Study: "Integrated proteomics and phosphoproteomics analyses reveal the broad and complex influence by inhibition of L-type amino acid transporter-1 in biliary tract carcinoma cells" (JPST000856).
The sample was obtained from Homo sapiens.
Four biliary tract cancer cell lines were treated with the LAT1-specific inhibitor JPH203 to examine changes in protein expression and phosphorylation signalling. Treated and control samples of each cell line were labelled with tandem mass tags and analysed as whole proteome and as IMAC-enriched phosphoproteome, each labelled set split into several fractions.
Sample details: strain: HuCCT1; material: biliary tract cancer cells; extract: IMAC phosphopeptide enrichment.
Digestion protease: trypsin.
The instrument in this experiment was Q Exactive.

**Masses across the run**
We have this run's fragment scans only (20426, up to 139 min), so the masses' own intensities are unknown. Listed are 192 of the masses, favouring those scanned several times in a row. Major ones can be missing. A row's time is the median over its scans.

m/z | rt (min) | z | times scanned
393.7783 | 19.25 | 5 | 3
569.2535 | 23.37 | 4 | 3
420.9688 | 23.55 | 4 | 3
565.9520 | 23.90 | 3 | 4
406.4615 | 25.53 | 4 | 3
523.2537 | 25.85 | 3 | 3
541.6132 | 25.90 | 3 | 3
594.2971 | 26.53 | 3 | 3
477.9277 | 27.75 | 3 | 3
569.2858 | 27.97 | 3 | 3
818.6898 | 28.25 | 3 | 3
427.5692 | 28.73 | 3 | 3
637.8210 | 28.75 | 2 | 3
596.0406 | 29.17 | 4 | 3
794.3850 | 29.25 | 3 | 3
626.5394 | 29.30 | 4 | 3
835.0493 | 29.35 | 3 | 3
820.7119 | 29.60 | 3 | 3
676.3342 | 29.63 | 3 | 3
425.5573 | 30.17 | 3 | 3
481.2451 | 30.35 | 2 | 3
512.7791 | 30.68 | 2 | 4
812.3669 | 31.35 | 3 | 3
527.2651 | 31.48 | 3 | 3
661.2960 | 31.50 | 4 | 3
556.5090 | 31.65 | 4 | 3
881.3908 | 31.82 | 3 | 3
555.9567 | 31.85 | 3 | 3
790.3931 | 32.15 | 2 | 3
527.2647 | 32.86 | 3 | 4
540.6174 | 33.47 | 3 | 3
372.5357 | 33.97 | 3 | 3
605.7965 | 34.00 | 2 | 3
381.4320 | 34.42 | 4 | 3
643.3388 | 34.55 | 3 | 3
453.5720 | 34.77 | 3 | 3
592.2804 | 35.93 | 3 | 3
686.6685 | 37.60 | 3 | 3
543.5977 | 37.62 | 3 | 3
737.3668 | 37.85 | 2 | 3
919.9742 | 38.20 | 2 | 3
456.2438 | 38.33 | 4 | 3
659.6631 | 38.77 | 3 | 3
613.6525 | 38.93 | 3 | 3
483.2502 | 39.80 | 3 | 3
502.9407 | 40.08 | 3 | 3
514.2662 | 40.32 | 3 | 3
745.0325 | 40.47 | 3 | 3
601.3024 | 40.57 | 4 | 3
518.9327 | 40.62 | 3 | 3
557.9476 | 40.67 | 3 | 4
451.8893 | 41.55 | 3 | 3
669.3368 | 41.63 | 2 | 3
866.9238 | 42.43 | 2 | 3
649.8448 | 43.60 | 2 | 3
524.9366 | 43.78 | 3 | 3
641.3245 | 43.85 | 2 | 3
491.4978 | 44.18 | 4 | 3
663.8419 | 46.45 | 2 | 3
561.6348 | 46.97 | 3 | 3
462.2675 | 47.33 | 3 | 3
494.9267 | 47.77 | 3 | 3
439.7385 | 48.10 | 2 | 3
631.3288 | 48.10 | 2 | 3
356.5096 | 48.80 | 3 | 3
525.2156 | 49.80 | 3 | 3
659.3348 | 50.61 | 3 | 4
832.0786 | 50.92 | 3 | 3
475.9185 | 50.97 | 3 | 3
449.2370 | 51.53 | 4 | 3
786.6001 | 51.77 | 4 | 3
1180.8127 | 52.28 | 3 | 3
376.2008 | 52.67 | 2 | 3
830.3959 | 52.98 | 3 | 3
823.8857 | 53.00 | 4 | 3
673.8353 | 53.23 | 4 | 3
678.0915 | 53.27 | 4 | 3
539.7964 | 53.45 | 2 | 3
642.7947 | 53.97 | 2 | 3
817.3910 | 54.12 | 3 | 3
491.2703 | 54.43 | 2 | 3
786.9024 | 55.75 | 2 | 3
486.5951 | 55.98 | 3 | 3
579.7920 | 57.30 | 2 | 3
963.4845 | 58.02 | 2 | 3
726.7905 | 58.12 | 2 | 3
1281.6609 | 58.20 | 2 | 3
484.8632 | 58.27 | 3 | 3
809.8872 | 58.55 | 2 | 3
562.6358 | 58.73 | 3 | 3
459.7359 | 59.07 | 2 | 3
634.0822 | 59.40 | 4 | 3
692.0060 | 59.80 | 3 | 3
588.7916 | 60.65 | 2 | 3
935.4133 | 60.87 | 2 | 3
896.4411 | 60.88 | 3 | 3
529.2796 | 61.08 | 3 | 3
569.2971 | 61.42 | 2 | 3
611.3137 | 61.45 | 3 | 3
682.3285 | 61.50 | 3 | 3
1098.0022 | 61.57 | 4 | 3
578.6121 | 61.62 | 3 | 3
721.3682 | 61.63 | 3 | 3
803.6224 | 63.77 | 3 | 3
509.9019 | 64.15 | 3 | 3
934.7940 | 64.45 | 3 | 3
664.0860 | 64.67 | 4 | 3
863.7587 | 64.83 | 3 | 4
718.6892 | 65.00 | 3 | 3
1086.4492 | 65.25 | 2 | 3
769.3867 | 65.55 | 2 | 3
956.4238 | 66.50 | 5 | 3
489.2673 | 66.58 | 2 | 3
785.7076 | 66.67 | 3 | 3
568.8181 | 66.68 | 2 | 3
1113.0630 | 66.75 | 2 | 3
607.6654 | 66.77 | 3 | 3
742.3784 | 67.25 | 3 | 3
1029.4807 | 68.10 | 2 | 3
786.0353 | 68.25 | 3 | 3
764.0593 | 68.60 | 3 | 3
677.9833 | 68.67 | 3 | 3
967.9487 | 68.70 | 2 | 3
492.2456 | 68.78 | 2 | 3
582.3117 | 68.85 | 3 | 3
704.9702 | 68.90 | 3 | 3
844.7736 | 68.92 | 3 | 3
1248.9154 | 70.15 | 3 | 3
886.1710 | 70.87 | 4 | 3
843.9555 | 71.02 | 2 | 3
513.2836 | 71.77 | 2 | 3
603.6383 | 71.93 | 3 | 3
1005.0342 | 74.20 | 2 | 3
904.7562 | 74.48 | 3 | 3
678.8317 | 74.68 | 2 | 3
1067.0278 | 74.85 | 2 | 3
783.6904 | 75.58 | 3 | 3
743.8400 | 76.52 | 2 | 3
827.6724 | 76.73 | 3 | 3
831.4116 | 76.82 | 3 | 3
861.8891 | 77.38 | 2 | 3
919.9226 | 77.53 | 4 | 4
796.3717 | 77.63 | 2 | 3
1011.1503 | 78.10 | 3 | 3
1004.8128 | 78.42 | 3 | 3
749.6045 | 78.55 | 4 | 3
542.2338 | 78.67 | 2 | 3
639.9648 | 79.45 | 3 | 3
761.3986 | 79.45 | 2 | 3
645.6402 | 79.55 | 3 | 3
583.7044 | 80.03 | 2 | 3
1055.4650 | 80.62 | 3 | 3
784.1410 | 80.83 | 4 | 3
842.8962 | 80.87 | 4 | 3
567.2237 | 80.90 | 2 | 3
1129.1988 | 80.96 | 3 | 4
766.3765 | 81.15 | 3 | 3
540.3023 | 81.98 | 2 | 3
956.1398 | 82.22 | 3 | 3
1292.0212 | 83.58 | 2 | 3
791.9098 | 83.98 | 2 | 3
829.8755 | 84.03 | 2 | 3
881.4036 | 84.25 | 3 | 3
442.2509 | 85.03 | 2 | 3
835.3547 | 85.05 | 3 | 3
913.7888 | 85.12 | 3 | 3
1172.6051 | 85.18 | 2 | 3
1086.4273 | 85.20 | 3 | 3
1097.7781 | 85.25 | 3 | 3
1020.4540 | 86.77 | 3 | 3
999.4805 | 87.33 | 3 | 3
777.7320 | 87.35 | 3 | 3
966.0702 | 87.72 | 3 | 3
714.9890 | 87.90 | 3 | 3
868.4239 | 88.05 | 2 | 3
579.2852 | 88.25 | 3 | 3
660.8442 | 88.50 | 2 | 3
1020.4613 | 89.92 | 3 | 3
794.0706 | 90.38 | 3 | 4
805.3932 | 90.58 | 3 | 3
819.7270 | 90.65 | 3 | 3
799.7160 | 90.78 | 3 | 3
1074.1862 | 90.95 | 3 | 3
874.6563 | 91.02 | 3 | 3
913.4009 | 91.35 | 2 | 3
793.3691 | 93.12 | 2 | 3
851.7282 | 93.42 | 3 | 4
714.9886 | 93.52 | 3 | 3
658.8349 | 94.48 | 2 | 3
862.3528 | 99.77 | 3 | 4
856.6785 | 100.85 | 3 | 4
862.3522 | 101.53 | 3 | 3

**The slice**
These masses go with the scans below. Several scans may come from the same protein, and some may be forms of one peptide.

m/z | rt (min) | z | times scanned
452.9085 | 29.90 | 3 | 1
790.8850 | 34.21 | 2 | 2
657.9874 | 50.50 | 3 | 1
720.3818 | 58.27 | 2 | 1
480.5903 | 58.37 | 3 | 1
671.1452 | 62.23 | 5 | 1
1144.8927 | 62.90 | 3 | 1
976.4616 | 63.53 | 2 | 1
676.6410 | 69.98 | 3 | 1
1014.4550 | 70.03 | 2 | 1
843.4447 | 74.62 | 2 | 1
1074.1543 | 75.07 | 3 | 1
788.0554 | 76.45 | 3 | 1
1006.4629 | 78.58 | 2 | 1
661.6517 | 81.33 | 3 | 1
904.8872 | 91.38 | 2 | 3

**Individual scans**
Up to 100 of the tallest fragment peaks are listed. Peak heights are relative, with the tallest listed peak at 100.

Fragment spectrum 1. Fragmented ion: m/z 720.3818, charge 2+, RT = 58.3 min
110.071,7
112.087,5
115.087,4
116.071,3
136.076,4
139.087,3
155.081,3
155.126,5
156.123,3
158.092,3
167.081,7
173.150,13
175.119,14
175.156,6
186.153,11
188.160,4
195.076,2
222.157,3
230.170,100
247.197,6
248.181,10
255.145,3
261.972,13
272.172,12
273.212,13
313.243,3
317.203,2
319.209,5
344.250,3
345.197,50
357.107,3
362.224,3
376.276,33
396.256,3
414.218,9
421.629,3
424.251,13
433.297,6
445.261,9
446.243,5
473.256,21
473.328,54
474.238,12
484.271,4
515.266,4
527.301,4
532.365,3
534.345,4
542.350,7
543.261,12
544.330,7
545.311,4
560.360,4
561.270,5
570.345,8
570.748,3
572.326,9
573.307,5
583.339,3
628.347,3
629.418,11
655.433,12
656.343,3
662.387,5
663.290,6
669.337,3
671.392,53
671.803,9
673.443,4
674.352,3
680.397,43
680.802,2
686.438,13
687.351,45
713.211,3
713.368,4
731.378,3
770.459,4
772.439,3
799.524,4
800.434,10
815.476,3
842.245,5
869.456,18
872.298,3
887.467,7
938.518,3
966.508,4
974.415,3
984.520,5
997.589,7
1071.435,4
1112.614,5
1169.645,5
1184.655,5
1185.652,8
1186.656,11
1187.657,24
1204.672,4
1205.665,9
Proposed peptides: {"[TMT6plex]-DS[Phospho]ELGPGVK[TMT6plex]": 0.98}
Assigned peaks: [(230.170, "tag ion"), (671.392, "p-H3PO4²⁺"), (345.197, "b1"), (376.276, "y1"), (686.438, "y5"), (543.261, "b3-H3PO4"), (629.418, "y4"), (414.218, "b2-H3PO4"), (997.589, "y8-H3PO4"), (799.524, "y6"), (966.508, "b8-H3PO4"), (713.368, "b5-H3PO4"), (656.343, "b4-H3PO4"), (532.365, "y3"), (317.203, "a1")]

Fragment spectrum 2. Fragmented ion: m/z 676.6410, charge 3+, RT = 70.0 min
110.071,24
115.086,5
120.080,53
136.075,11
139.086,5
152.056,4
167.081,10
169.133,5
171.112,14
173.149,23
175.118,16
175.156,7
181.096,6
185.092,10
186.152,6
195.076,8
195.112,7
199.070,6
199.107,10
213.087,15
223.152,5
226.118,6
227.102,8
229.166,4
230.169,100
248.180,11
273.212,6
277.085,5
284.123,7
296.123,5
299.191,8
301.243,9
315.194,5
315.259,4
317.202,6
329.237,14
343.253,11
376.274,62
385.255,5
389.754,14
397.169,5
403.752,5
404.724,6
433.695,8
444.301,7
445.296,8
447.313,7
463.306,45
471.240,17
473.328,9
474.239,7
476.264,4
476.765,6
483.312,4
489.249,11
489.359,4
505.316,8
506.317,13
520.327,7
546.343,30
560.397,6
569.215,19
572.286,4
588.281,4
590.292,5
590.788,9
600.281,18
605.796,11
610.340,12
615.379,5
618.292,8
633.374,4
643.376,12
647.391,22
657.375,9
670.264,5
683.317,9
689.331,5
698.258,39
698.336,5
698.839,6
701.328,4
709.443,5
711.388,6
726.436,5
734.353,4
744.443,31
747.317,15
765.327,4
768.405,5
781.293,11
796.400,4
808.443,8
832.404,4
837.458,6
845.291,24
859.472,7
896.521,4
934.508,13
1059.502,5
Proposed peptides: {"[TMT6plex]-S[Phospho]GDEM[Oxidation]IFDPTM[Oxidation]SK[TMT6plex]": 0.99}
Assigned peaks: [(230.169, "tag ion"), (376.274, "y1"), (120.080, "imm(F)"), (463.306, "y2"), (698.258, "b4"), (744.443, "y5-CH4SO"), (546.343, "y3-CH4SO"), (845.291, "b5"), (647.391, "y4-CH4SO"), (569.215, "b3"), (600.281, "b4-H3PO4"), (471.240, "b3-H3PO4"), (747.317, "b5-H3PO4"), (610.340, "y3"), (781.293, "b5-CH4SO"), (445.296, "y2-H2O"), (808.443, "y5"), (859.472, "y6-CH4SO"), (404.724, "y5²⁺"), (711.388, "y4"), (670.264, "a4"), (223.152, "y2-H2O²⁺"), (397.169, "b1")]

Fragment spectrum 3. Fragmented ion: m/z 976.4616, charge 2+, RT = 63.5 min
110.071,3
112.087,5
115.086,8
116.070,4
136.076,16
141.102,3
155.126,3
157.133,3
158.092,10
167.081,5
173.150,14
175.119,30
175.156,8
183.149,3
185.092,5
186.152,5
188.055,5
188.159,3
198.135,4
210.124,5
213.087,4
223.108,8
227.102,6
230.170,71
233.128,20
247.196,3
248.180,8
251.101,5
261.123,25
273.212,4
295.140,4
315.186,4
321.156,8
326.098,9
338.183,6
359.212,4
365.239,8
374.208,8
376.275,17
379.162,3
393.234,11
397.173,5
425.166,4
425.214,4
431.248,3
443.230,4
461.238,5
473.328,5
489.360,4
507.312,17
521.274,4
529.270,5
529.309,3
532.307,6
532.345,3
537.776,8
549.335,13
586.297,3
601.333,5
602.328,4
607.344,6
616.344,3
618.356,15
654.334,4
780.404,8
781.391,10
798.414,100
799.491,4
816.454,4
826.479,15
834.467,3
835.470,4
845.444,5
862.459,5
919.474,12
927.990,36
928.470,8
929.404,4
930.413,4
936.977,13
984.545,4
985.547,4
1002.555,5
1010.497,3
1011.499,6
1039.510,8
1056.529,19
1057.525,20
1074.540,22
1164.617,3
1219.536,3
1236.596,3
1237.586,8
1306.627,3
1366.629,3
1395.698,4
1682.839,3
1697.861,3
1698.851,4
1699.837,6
Proposed peptides: {"[TMT6plex]-YRS[Phospho]PEPDPYLSYR": 0.99}
Assigned peaks: [(798.414, "y6"), (230.170, "tag ion"), (175.119, "y1"), (1057.525, "b7-H3PO4 13C"), (1056.529, "b7-H3PO4"), (136.076, "imm(Y)"), (618.356, "b3-H3PO4"), (549.335, "b2"), (393.234, "b1"), (158.092, "y1-NH3"), (781.391, "y6-NH3"), (374.208, "internal PYL"), (365.239, "a1"), (780.404, "y6-H2O"), (321.156, "y2-NH3"), (338.183, "y2"), (532.307, "b2-NH3"), (461.238, "internal PYLS"), (112.087, "imm(R-NH3)"), (425.214, "y3"), (521.274, "y4-NH3"), (1236.596, "y10"), (1010.497, "y8")]

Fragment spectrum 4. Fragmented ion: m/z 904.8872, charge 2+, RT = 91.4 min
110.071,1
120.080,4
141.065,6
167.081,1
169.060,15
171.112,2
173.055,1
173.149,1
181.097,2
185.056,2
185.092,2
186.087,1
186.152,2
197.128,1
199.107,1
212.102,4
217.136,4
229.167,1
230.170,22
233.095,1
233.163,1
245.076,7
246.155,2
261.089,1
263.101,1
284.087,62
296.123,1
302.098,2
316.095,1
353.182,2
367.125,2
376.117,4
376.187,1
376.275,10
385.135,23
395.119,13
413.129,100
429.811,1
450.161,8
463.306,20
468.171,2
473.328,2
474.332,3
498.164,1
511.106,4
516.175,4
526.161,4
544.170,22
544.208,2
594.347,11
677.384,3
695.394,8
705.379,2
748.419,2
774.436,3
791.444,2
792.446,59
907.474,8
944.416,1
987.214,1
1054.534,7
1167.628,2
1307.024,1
Proposed peptides: {"[Acetyl]-S[Phospho]GDEMIFDPTMSK[TMT6plex]": 0.99}
Assigned peaks: [(413.129, "b4-H3PO4"), (284.087, "b3-H3PO4"), (792.446, "y5"), (544.170, "b5-H3PO4"), (230.170, "tag ion"), (463.306, "y2"), (169.060, "b2-H3PO4"), (594.347, "y3"), (376.275, "y1"), (907.474, "y6"), (695.394, "y4"), (245.076, "internal DE"), (1054.534, "y7"), (376.117, "internal DEM"), (511.106, "b4"), (120.080, "imm(F)"), (774.436, "y5-H2O"), (677.384, "y4-H2O"), (302.098, "internal GDE"), (1167.628, "y8"), (181.097, "internal PT-H2O"), (171.112, "internal PT-CO"), (233.095, "internal TM"), (376.187, "internal IFD"), (261.089, "internal EM"), (199.107, "internal PT"), (173.055, "internal GD"), (263.101, "internal FD")]

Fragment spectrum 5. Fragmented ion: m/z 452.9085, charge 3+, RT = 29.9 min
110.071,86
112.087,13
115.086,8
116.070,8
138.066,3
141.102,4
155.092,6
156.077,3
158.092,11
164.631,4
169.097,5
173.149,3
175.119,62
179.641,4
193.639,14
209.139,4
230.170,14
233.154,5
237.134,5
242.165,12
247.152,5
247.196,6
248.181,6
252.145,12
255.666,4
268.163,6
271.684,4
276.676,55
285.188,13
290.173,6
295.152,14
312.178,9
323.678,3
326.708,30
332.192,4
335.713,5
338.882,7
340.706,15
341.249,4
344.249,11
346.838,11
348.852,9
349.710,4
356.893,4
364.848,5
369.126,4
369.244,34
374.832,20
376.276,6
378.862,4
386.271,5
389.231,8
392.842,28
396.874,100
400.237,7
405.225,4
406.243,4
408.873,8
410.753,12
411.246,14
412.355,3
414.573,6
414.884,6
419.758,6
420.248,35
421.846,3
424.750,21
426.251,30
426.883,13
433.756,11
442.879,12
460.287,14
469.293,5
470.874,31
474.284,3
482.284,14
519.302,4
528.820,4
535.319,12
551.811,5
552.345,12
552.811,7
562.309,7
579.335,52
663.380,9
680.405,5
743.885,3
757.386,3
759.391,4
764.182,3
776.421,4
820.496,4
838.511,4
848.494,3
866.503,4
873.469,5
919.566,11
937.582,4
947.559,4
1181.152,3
Proposed peptides: {"[TMT6plex]-RPS[Phospho]QPAVHR": 0.99}
Assigned peaks: [(110.071, "imm(H)"), (175.119, "y1"), (276.676, "b3-H3PO4²⁺"), (579.335, "y5"), (420.248, "p-H3PO4³⁺"), (424.750, "b6-H3PO4²⁺"), (340.706, "b4-H3PO4²⁺"), (482.284, "y4"), (230.170, "tag ion"), (411.246, "y3"), (295.152, "y2-NH3"), (193.639, "b1²⁺"), (112.087, "imm(R-NH3)"), (242.165, "b2²⁺"), (552.345, "b3-H3PO4"), (158.092, "y1-NH3"), (312.178, "y2"), (389.231, "b5-H3PO4²⁺"), (562.309, "y5-NH3"), (268.163, "internal PAV"), (290.173, "y5²⁺"), (169.097, "internal PA"), (873.469, "y8-H3PO4"), (680.405, "b4-H3PO4"), (386.271, "b1"), (237.134, "internal VH"), (776.421, "y7-H3PO4"), (947.559, "b7-H3PO4"), (405.225, "internal PAVH"), (141.102, "internal PA-CO"), (209.139, "internal VH-CO"), (474.284, "b7-H3PO4²⁺"), (848.494, "b6-H3PO4")]

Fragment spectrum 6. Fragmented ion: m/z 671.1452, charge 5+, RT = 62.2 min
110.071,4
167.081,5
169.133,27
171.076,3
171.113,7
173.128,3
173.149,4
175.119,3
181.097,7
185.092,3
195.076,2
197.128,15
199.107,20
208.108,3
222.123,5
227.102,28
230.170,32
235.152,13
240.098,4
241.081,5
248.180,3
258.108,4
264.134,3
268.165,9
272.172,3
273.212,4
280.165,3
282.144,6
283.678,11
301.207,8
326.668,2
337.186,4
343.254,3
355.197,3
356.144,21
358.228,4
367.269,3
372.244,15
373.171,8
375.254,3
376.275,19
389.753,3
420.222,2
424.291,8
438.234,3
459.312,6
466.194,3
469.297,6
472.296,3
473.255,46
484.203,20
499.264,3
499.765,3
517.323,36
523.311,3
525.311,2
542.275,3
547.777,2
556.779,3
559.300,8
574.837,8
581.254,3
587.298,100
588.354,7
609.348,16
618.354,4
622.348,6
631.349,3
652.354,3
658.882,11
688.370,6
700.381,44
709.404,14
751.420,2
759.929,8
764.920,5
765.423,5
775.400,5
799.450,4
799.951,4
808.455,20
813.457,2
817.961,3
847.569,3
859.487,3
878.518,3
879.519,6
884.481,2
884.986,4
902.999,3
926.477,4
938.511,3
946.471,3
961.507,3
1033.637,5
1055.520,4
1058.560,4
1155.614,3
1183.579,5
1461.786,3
Proposed peptides: {"[TMT6plex]-AGDNIPEEQPVASTPTTVS[Phospho]DGENK[TMT6plex]K[TMT6plex]": 0.95}
Assigned peaks: [(587.298, "b4"), (473.255, "b3"), (700.381, "b5"), (517.323, "y5²⁺"), (230.170, "tag ion"), (227.102, "internal PE"), (169.133, "internal PV-CO"), (356.144, "internal PEE"), (199.107, "internal TP"), (484.203, "internal PEEQ"), (808.455, "y11-H3PO4²⁺"), (376.275, "y1"), (609.348, "y7-H3PO4²⁺"), (197.128, "internal PV"), (709.404, "y9-H3PO4²⁺"), (658.882, "y8-H3PO4²⁺"), (268.165, "internal PVA"), (759.929, "y10-H3PO4²⁺"), (559.300, "a4"), (424.291, "y3²⁺"), (574.837, "y6²⁺"), (301.207, "b1"), (171.113, "internal VA"), (181.097, "internal TP-H2O"), (1183.579, "b9"), (1033.637, "y5"), (273.212, "a1"), (240.098, "internal EQ-H2O"), (926.477, "b7"), (358.228, "b2"), (258.108, "internal EQ"), (1055.520, "b8"), (367.269, "y2²⁺"), (581.254, "internal PEEQP"), (355.197, "internal PVAS"), (847.569, "y3")]

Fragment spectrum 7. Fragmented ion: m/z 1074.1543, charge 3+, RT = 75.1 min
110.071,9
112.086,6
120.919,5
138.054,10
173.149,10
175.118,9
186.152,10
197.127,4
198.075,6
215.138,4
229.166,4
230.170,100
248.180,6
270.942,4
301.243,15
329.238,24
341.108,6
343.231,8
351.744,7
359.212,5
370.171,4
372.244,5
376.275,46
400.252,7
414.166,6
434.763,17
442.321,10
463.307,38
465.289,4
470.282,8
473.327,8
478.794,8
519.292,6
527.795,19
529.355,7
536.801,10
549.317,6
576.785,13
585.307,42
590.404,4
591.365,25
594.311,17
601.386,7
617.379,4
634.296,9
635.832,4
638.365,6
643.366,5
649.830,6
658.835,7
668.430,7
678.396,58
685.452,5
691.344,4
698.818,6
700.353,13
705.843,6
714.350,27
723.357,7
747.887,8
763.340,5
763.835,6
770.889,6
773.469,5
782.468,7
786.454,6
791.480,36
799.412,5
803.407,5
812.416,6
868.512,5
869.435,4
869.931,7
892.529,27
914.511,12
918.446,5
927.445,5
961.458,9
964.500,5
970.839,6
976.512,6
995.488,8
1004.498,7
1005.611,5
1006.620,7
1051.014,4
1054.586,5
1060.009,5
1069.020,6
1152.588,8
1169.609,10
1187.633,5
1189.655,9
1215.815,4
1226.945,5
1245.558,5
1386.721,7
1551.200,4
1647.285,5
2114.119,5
Proposed peptides: not identified

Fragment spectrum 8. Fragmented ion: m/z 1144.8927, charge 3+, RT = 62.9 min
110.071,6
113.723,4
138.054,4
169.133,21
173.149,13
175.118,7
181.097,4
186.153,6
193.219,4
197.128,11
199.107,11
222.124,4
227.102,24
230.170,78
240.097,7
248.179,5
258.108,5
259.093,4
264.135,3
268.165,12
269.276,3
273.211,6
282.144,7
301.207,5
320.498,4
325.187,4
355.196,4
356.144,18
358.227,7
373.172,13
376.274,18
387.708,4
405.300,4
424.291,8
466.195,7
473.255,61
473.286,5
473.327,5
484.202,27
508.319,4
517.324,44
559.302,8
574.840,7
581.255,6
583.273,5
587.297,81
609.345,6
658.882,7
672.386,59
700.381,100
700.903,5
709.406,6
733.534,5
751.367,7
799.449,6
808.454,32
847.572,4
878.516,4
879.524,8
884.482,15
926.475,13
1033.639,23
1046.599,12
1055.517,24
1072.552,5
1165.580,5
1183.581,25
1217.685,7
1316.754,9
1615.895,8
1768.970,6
Proposed peptides: {"[TMT6plex]-AGDNIPEEQPVAST[Phospho]PTTVS[Phospho]DGENK[TMT6plex]K[TMT6plex] selected as M+1": 0.75, "[TMT6plex]-AGDNIPEEQPVAS[Phospho]TPTTVS[Phospho]DGENK[TMT6plex]K[TMT6plex] selected as M+1": 0.25}
Assigned peaks under the best match: [(700.381, "b5"), (587.297, "b4"), (230.170, "tag ion"), (473.255, "b3"), (672.386, "a5"), (517.324, "y5²⁺"), (808.454, "y11-H3PO4²⁺"), (484.202, "internal PEEQ"), (1183.581, "b9"), (1055.517, "b8"), (227.102, "internal PE"), (1033.639, "y5"), (169.133, "internal PV-CO"), (376.274, "y1"), (356.144, "internal PEE"), (926.475, "b7"), (268.165, "internal PVA"), (197.128, "internal PV"), (199.107, "internal PT"), (1316.754, "y8-H3PO4"), (1615.895, "y11-H3PO4"), (424.291, "y3²⁺"), (559.302, "a4"), (1217.685, "y7-H3PO4"), (358.227, "b2"), (240.097, "internal EQ-H2O"), (658.882, "y8-H3PO4²⁺"), (574.840, "y6²⁺"), (609.345, "y7-H3PO4²⁺"), (273.211, "a1"), (709.406, "y9-H3PO4²⁺"), (581.255, "internal PEEQP"), (301.207, "b1"), (258.108, "internal EQ"), (733.534, "y2"), (847.572, "y3"), (325.187, "internal NIP"), (181.097, "internal PT-H2O"), (508.319, "y5-H2O²⁺"), (259.093, "internal EE"), (355.196, "internal PVAS")]

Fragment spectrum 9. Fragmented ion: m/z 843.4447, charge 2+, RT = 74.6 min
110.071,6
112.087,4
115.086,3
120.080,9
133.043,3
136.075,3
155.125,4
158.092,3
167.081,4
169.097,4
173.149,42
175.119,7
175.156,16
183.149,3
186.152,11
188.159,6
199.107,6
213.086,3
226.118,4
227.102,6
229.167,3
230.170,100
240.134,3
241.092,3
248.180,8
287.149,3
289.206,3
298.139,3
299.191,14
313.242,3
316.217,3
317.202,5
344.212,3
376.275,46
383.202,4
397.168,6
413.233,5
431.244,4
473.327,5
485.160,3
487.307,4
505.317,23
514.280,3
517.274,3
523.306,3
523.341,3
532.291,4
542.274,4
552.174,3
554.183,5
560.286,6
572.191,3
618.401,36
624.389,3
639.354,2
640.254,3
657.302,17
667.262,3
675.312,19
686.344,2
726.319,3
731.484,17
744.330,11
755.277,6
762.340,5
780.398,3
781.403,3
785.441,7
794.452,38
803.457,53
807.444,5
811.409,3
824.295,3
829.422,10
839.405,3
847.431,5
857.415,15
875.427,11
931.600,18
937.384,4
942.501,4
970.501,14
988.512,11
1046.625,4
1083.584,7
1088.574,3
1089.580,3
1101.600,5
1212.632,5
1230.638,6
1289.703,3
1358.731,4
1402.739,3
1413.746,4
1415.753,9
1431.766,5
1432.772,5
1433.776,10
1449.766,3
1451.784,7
Proposed peptides: {"[TMT6plex]-S[Phospho]NEDSLILEK[TMT6plex]": 0.99}
Assigned peaks: [(230.170, "tag ion"), (376.275, "y1"), (794.452, "p-H3PO4²⁺"), (618.401, "y3"), (505.317, "y2"), (931.600, "y6"), (731.484, "y4"), (657.302, "b4-H3PO4"), (857.415, "b6-H3PO4"), (970.501, "b7-H3PO4"), (744.330, "b5-H3PO4"), (1083.584, "b8-H3PO4"), (755.277, "b4"), (397.168, "b1"), (1212.632, "b9-H3PO4"), (413.233, "b2-H3PO4"), (937.384, "b6-H2O"), (1046.625, "y7"), (542.274, "b3-H3PO4"), (487.307, "y2-H2O"), (640.254, "b3"), (1289.703, "y9"), (824.295, "b5-H2O")]

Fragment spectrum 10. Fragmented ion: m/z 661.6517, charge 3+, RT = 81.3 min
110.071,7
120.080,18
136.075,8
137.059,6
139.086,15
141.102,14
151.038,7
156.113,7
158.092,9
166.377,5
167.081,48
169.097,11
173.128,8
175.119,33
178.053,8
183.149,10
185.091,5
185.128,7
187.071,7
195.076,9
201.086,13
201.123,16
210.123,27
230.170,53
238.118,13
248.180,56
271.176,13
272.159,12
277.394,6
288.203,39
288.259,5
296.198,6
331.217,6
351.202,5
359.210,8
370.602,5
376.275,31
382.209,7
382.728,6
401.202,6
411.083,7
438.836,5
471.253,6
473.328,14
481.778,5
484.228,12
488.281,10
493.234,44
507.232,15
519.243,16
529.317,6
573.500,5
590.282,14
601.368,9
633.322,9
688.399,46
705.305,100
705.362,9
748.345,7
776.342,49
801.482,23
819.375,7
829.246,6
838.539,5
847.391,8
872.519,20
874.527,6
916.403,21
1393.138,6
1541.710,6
Proposed peptides: {"[TMT6plex]-EC[Carbamidomethyl]ADAAS[Phospho]PALSLAELR": 0.99}
Assigned peaks: [(705.305, "b4"), (230.170, "tag ion"), (776.342, "b5"), (688.399, "y6"), (288.203, "y2"), (175.119, "y1"), (801.482, "y7"), (916.403, "b7-H3PO4"), (872.519, "y8"), (519.243, "b2"), (201.123, "internal LS"), (141.102, "internal PA-CO"), (590.282, "b3"), (201.086, "internal AE"), (271.176, "y2-NH3"), (272.159, "internal ALS"), (169.097, "internal PA"), (488.281, "y4"), (158.092, "y1-NH3"), (601.368, "y5"), (359.210, "b1"), (173.128, "internal LS-CO"), (185.128, "internal AL"), (748.345, "a5"), (187.071, "internal AD"), (401.202, "internal SLAE"), (331.217, "a1"), (471.253, "y4-NH3")]

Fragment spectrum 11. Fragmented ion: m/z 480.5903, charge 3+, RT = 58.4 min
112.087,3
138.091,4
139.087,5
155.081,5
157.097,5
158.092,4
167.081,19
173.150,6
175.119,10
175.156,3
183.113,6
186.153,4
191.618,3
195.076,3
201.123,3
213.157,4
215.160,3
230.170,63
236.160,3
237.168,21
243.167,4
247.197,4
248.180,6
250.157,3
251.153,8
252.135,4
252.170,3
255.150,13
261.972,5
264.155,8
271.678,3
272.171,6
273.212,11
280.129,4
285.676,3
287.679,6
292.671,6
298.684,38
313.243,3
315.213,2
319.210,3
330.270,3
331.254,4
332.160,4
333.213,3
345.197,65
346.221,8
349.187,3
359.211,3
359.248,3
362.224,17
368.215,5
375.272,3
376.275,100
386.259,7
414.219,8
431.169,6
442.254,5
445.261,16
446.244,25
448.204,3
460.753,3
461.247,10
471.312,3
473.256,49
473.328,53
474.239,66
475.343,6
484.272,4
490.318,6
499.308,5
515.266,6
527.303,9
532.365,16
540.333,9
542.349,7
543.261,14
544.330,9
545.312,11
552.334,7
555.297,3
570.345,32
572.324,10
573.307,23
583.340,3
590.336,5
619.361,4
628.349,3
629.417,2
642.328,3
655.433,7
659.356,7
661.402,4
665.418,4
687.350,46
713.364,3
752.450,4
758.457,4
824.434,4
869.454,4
The same neutral mass as scan 1, at another charge and at about the same time. The peaks in common include scan 1's b1, y1, y3 and y4.
Proposed peptides: {"[TMT6plex]-DS[Phospho]ELGPGVK[TMT6plex]": 0.98}
Assigned peaks: [(376.275, "y1"), (345.197, "b1"), (230.170, "tag ion"), (532.365, "y3"), (543.261, "b3-H3PO4"), (414.219, "b2-H3PO4"), (475.343, "y2"), (359.248, "y1-NH3"), (713.364, "b5-H3PO4"), (315.213, "y4²⁺"), (629.417, "y4")]

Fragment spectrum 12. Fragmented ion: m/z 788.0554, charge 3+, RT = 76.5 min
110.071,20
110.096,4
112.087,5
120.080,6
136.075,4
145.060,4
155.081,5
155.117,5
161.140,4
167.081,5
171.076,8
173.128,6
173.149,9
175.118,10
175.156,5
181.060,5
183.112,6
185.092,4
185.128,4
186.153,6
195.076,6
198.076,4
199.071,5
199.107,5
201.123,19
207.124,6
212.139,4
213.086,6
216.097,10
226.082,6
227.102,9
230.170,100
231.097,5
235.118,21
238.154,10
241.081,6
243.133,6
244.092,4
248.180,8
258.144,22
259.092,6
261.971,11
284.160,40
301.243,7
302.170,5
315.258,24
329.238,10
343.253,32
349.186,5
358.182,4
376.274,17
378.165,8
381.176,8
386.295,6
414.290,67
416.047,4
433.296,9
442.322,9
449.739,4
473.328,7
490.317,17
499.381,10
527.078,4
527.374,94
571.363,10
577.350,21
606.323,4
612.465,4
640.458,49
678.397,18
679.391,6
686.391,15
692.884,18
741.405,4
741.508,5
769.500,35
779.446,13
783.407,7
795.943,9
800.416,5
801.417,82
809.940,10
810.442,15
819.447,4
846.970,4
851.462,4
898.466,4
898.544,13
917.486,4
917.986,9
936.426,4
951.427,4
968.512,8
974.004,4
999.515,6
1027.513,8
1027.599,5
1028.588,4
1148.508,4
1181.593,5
Proposed peptides: {"[TMT6plex]-IALLEEENSRPHTNETS[Phospho]L": 0.80, "[TMT6plex]-IALLEEENSRPHTNET[Phospho]SL": 0.15}
Assigned peaks under the best match: [(230.170, "tag ion"), (527.374, "b3"), (414.290, "b2"), (640.458, "b4"), (769.500, "b5"), (343.253, "b1"), (315.258, "a1"), (235.118, "internal PH"), (110.071, "imm(H)"), (201.123, "y2-H3PO4"), (692.884, "b10²⁺"), (810.442, "b12²⁺ 13C"), (898.544, "b6"), (216.097, "internal TN"), (499.381, "a3"), (809.940, "b12²⁺"), (241.081, "internal EE-H2O"), (226.082, "internal EN-H2O"), (213.086, "internal ET-H2O"), (243.133, "internal LE"), (259.092, "internal EE"), (207.124, "internal PH-CO"), (386.295, "a2"), (741.508, "a5"), (231.097, "internal ET"), (112.087, "imm(R-NH3)"), (302.170, "y3-H3PO4"), (185.128, "internal AL"), (244.092, "internal EN"), (612.465, "a4"), (917.486, "b14²⁺"), (358.182, "internal NSR"), (851.462, "b13-H2O²⁺"), (741.405, "b11²⁺")]

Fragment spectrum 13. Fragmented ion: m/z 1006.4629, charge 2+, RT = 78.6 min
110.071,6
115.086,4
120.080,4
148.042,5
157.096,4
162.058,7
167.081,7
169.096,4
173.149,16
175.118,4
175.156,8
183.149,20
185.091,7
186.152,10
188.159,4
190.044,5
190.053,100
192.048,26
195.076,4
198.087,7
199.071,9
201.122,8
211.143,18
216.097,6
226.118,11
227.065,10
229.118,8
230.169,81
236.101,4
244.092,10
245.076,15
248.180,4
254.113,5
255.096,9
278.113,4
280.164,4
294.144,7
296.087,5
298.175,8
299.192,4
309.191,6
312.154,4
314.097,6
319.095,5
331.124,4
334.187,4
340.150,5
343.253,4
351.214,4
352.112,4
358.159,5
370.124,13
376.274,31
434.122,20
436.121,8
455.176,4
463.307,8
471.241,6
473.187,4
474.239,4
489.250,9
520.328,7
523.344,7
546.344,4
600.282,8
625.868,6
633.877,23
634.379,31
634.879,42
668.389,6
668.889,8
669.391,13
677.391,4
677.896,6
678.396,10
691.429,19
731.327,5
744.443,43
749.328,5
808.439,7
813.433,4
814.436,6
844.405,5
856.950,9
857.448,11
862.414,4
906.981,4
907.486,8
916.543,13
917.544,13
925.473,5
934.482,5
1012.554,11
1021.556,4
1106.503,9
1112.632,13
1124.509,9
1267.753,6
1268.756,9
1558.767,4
Relative to scan 2, the neutral mass is about 15.99 Da lighter. The peaks in common include scan 2's y1, y2 and y5.
Proposed peptides: {"[TMT6plex]-S[Phospho]GDEMIFDPTM[Oxidation]SK[TMT6plex]": 0.75, "[TMT6plex]-SGDEMIFDPT[Phospho]M[Oxidation]SK[TMT6plex]": 0.15}
Assigned peaks under the best match: [(230.169, "tag ion"), (744.443, "y5-CH4SO"), (376.274, "y1"), (1106.503, "b8-H3PO4"), (600.282, "b4-H3PO4"), (463.307, "y2"), (808.439, "y5"), (471.241, "b3-H3PO4"), (844.405, "b6-H3PO4"), (731.327, "b5-H3PO4"), (546.344, "y3-CH4SO"), (120.080, "imm(F)")]

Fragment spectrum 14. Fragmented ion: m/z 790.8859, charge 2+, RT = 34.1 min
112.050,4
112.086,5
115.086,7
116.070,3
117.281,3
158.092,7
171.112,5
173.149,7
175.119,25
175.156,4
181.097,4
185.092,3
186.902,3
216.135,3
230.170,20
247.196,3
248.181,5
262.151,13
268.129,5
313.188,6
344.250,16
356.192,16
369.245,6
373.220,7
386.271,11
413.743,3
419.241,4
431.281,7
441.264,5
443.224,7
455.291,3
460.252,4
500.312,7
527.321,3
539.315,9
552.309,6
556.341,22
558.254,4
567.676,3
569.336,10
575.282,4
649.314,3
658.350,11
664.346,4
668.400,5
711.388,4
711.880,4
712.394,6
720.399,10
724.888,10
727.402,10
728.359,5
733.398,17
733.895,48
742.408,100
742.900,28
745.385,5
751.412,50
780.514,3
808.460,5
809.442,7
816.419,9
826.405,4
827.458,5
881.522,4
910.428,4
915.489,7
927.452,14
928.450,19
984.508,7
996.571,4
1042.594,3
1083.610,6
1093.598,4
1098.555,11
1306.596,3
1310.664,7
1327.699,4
Proposed peptides: no confident match

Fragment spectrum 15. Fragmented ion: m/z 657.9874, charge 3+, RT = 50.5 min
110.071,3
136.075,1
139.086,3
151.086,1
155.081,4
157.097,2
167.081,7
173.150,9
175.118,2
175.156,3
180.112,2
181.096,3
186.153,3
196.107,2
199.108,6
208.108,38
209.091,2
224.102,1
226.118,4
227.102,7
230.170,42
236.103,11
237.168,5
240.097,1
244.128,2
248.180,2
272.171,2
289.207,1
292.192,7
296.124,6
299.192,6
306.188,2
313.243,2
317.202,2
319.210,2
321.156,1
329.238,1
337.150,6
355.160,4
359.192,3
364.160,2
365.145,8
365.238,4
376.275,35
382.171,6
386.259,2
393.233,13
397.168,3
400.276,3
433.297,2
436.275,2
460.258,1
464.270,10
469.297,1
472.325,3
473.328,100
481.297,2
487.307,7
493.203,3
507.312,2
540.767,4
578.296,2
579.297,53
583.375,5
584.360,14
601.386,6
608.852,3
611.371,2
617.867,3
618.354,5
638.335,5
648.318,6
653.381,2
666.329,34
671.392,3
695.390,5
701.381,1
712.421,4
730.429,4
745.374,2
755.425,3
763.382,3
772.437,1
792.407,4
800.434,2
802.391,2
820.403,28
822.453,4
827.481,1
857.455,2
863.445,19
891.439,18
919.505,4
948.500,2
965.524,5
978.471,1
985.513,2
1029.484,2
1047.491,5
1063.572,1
Proposed peptides: {"[TMT6plex]-YADSPGASS[Phospho]PEQPK[TMT6plex]": 0.95}
Assigned peaks: [(473.328, "y2"), (579.297, "b3"), (230.170, "tag ion"), (376.275, "y1"), (666.329, "b4"), (820.403, "b6"), (863.445, "a7"), (891.439, "b7"), (584.360, "y3-NH3"), (393.233, "b1"), (464.270, "b2"), (227.102, "internal PE"), (199.108, "internal PE-CO"), (648.318, "b4-H2O"), (337.150, "internal PEQ-H2O"), (601.386, "y3"), (638.335, "a4"), (1047.491, "b9-H3PO4"), (583.375, "y3-H2O"), (237.168, "y2²⁺"), (712.421, "y4-H2O"), (355.160, "internal PEQ"), (155.081, "internal PG"), (792.407, "a6"), (730.429, "y4"), (365.238, "a1"), (226.118, "internal QP"), (763.382, "b5"), (436.275, "a2"), (209.091, "internal PE-H2O"), (745.374, "b5-H2O"), (802.391, "b6-H2O"), (136.075, "imm(Y)"), (978.471, "b8"), (827.481, "y5")]

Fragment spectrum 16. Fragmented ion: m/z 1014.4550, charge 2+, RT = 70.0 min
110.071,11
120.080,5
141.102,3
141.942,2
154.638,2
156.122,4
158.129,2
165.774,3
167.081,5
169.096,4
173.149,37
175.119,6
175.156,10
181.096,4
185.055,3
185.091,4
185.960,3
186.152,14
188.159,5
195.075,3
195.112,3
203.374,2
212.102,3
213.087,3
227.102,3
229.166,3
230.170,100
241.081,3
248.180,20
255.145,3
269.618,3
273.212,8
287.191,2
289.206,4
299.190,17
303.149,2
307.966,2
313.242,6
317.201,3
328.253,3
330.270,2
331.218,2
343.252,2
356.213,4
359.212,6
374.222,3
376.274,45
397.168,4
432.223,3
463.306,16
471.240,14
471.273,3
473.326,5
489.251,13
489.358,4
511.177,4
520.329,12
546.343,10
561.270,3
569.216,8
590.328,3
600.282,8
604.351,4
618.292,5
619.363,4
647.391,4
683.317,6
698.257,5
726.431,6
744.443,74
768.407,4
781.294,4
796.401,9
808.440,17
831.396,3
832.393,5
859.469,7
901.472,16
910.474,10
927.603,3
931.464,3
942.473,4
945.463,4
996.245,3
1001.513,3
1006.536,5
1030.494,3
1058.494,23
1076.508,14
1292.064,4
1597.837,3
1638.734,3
The same neutral mass as scan 2, in a different charge state and at about the same time. The peaks in common include that scan's b1, b3, b4, y1, y2 and y5.
Proposed peptides: {"[TMT6plex]-S[Phospho]GDEM[Oxidation]IFDPTM[Oxidation]SK[TMT6plex]": 0.95}
Assigned peaks: [(230.170, "tag ion"), (744.443, "y5-CH4SO"), (376.274, "y1"), (808.440, "y5"), (463.306, "y2"), (471.240, "b3-H3PO4"), (546.343, "y3-CH4SO"), (569.216, "b3"), (600.282, "b4-H3PO4"), (859.469, "y6-CH4SO"), (120.080, "imm(F)"), (1006.536, "y7-CH4SO"), (698.257, "b4"), (647.391, "y4-CH4SO"), (397.168, "b1"), (781.294, "b5-CH4SO"), (356.213, "b2-H3PO4")]

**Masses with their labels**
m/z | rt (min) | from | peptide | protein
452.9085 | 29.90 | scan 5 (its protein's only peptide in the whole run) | [TMT6plex]-RPS[Phospho]QPAVHR | ELP6 (rests on one peptide)
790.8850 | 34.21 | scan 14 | no label | -
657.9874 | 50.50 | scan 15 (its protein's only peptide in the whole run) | [TMT6plex]-YADSPGASS[Phospho]PEQPK[TMT6plex] | ELF1 (rests on one peptide)
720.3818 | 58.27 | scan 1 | [TMT6plex]-DS[Phospho]ELGPGVK[TMT6plex] | FMNL1
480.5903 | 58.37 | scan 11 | [TMT6plex]-DS[Phospho]ELGPGVK[TMT6plex] | FMNL1
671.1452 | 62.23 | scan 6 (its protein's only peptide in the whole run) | [TMT6plex]-AGDNIPEEQPVASTPTTVS[Phospho]DGENK[TMT6plex]K[TMT6plex] | TMX2 (rests on one peptide)
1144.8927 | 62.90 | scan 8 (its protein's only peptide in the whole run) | [TMT6plex]-AGDNIPEEQPVAST[Phospho]PTTVS[Phospho]DGENK[TMT6plex]K[TMT6plex] selected as M+1 (site uncertain) | TMX2 (rests on one peptide)
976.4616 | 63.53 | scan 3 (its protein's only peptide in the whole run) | [TMT6plex]-YRS[Phospho]PEPDPYLSYR | CLK3 (rests on one peptide)
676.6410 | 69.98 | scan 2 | [TMT6plex]-S[Phospho]GDEM[Oxidation]IFDPTM[Oxidation]SK[TMT6plex] | EIF2S2
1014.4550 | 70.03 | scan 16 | [TMT6plex]-S[Phospho]GDEM[Oxidation]IFDPTM[Oxidation]SK[TMT6plex] | EIF2S2
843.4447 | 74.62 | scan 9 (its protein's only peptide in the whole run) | [TMT6plex]-S[Phospho]NEDSLILEK[TMT6plex] | PHF14 (rests on one peptide)
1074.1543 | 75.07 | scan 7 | no label | -
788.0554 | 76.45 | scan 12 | [TMT6plex]-IALLEEENSRPHTNETS[Phospho]L (site uncertain) | MCC
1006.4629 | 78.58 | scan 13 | [TMT6plex]-S[Phospho]GDEMIFDPTM[Oxidation]SK[TMT6plex] (site uncertain) | EIF2S2
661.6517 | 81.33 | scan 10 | [TMT6plex]-EC[Carbamidomethyl]ADAAS[Phospho]PALSLAELR | MCC
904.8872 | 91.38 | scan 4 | [Acetyl]-S[Phospho]GDEMIFDPTMSK[TMT6plex] | EIF2S2

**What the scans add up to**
- Scans 10 and 12: 2 peptides of Colorectal mutant cancer protein (MCC, P23508). These scans cover residues 696-711 and 812-829 of its 829 residues.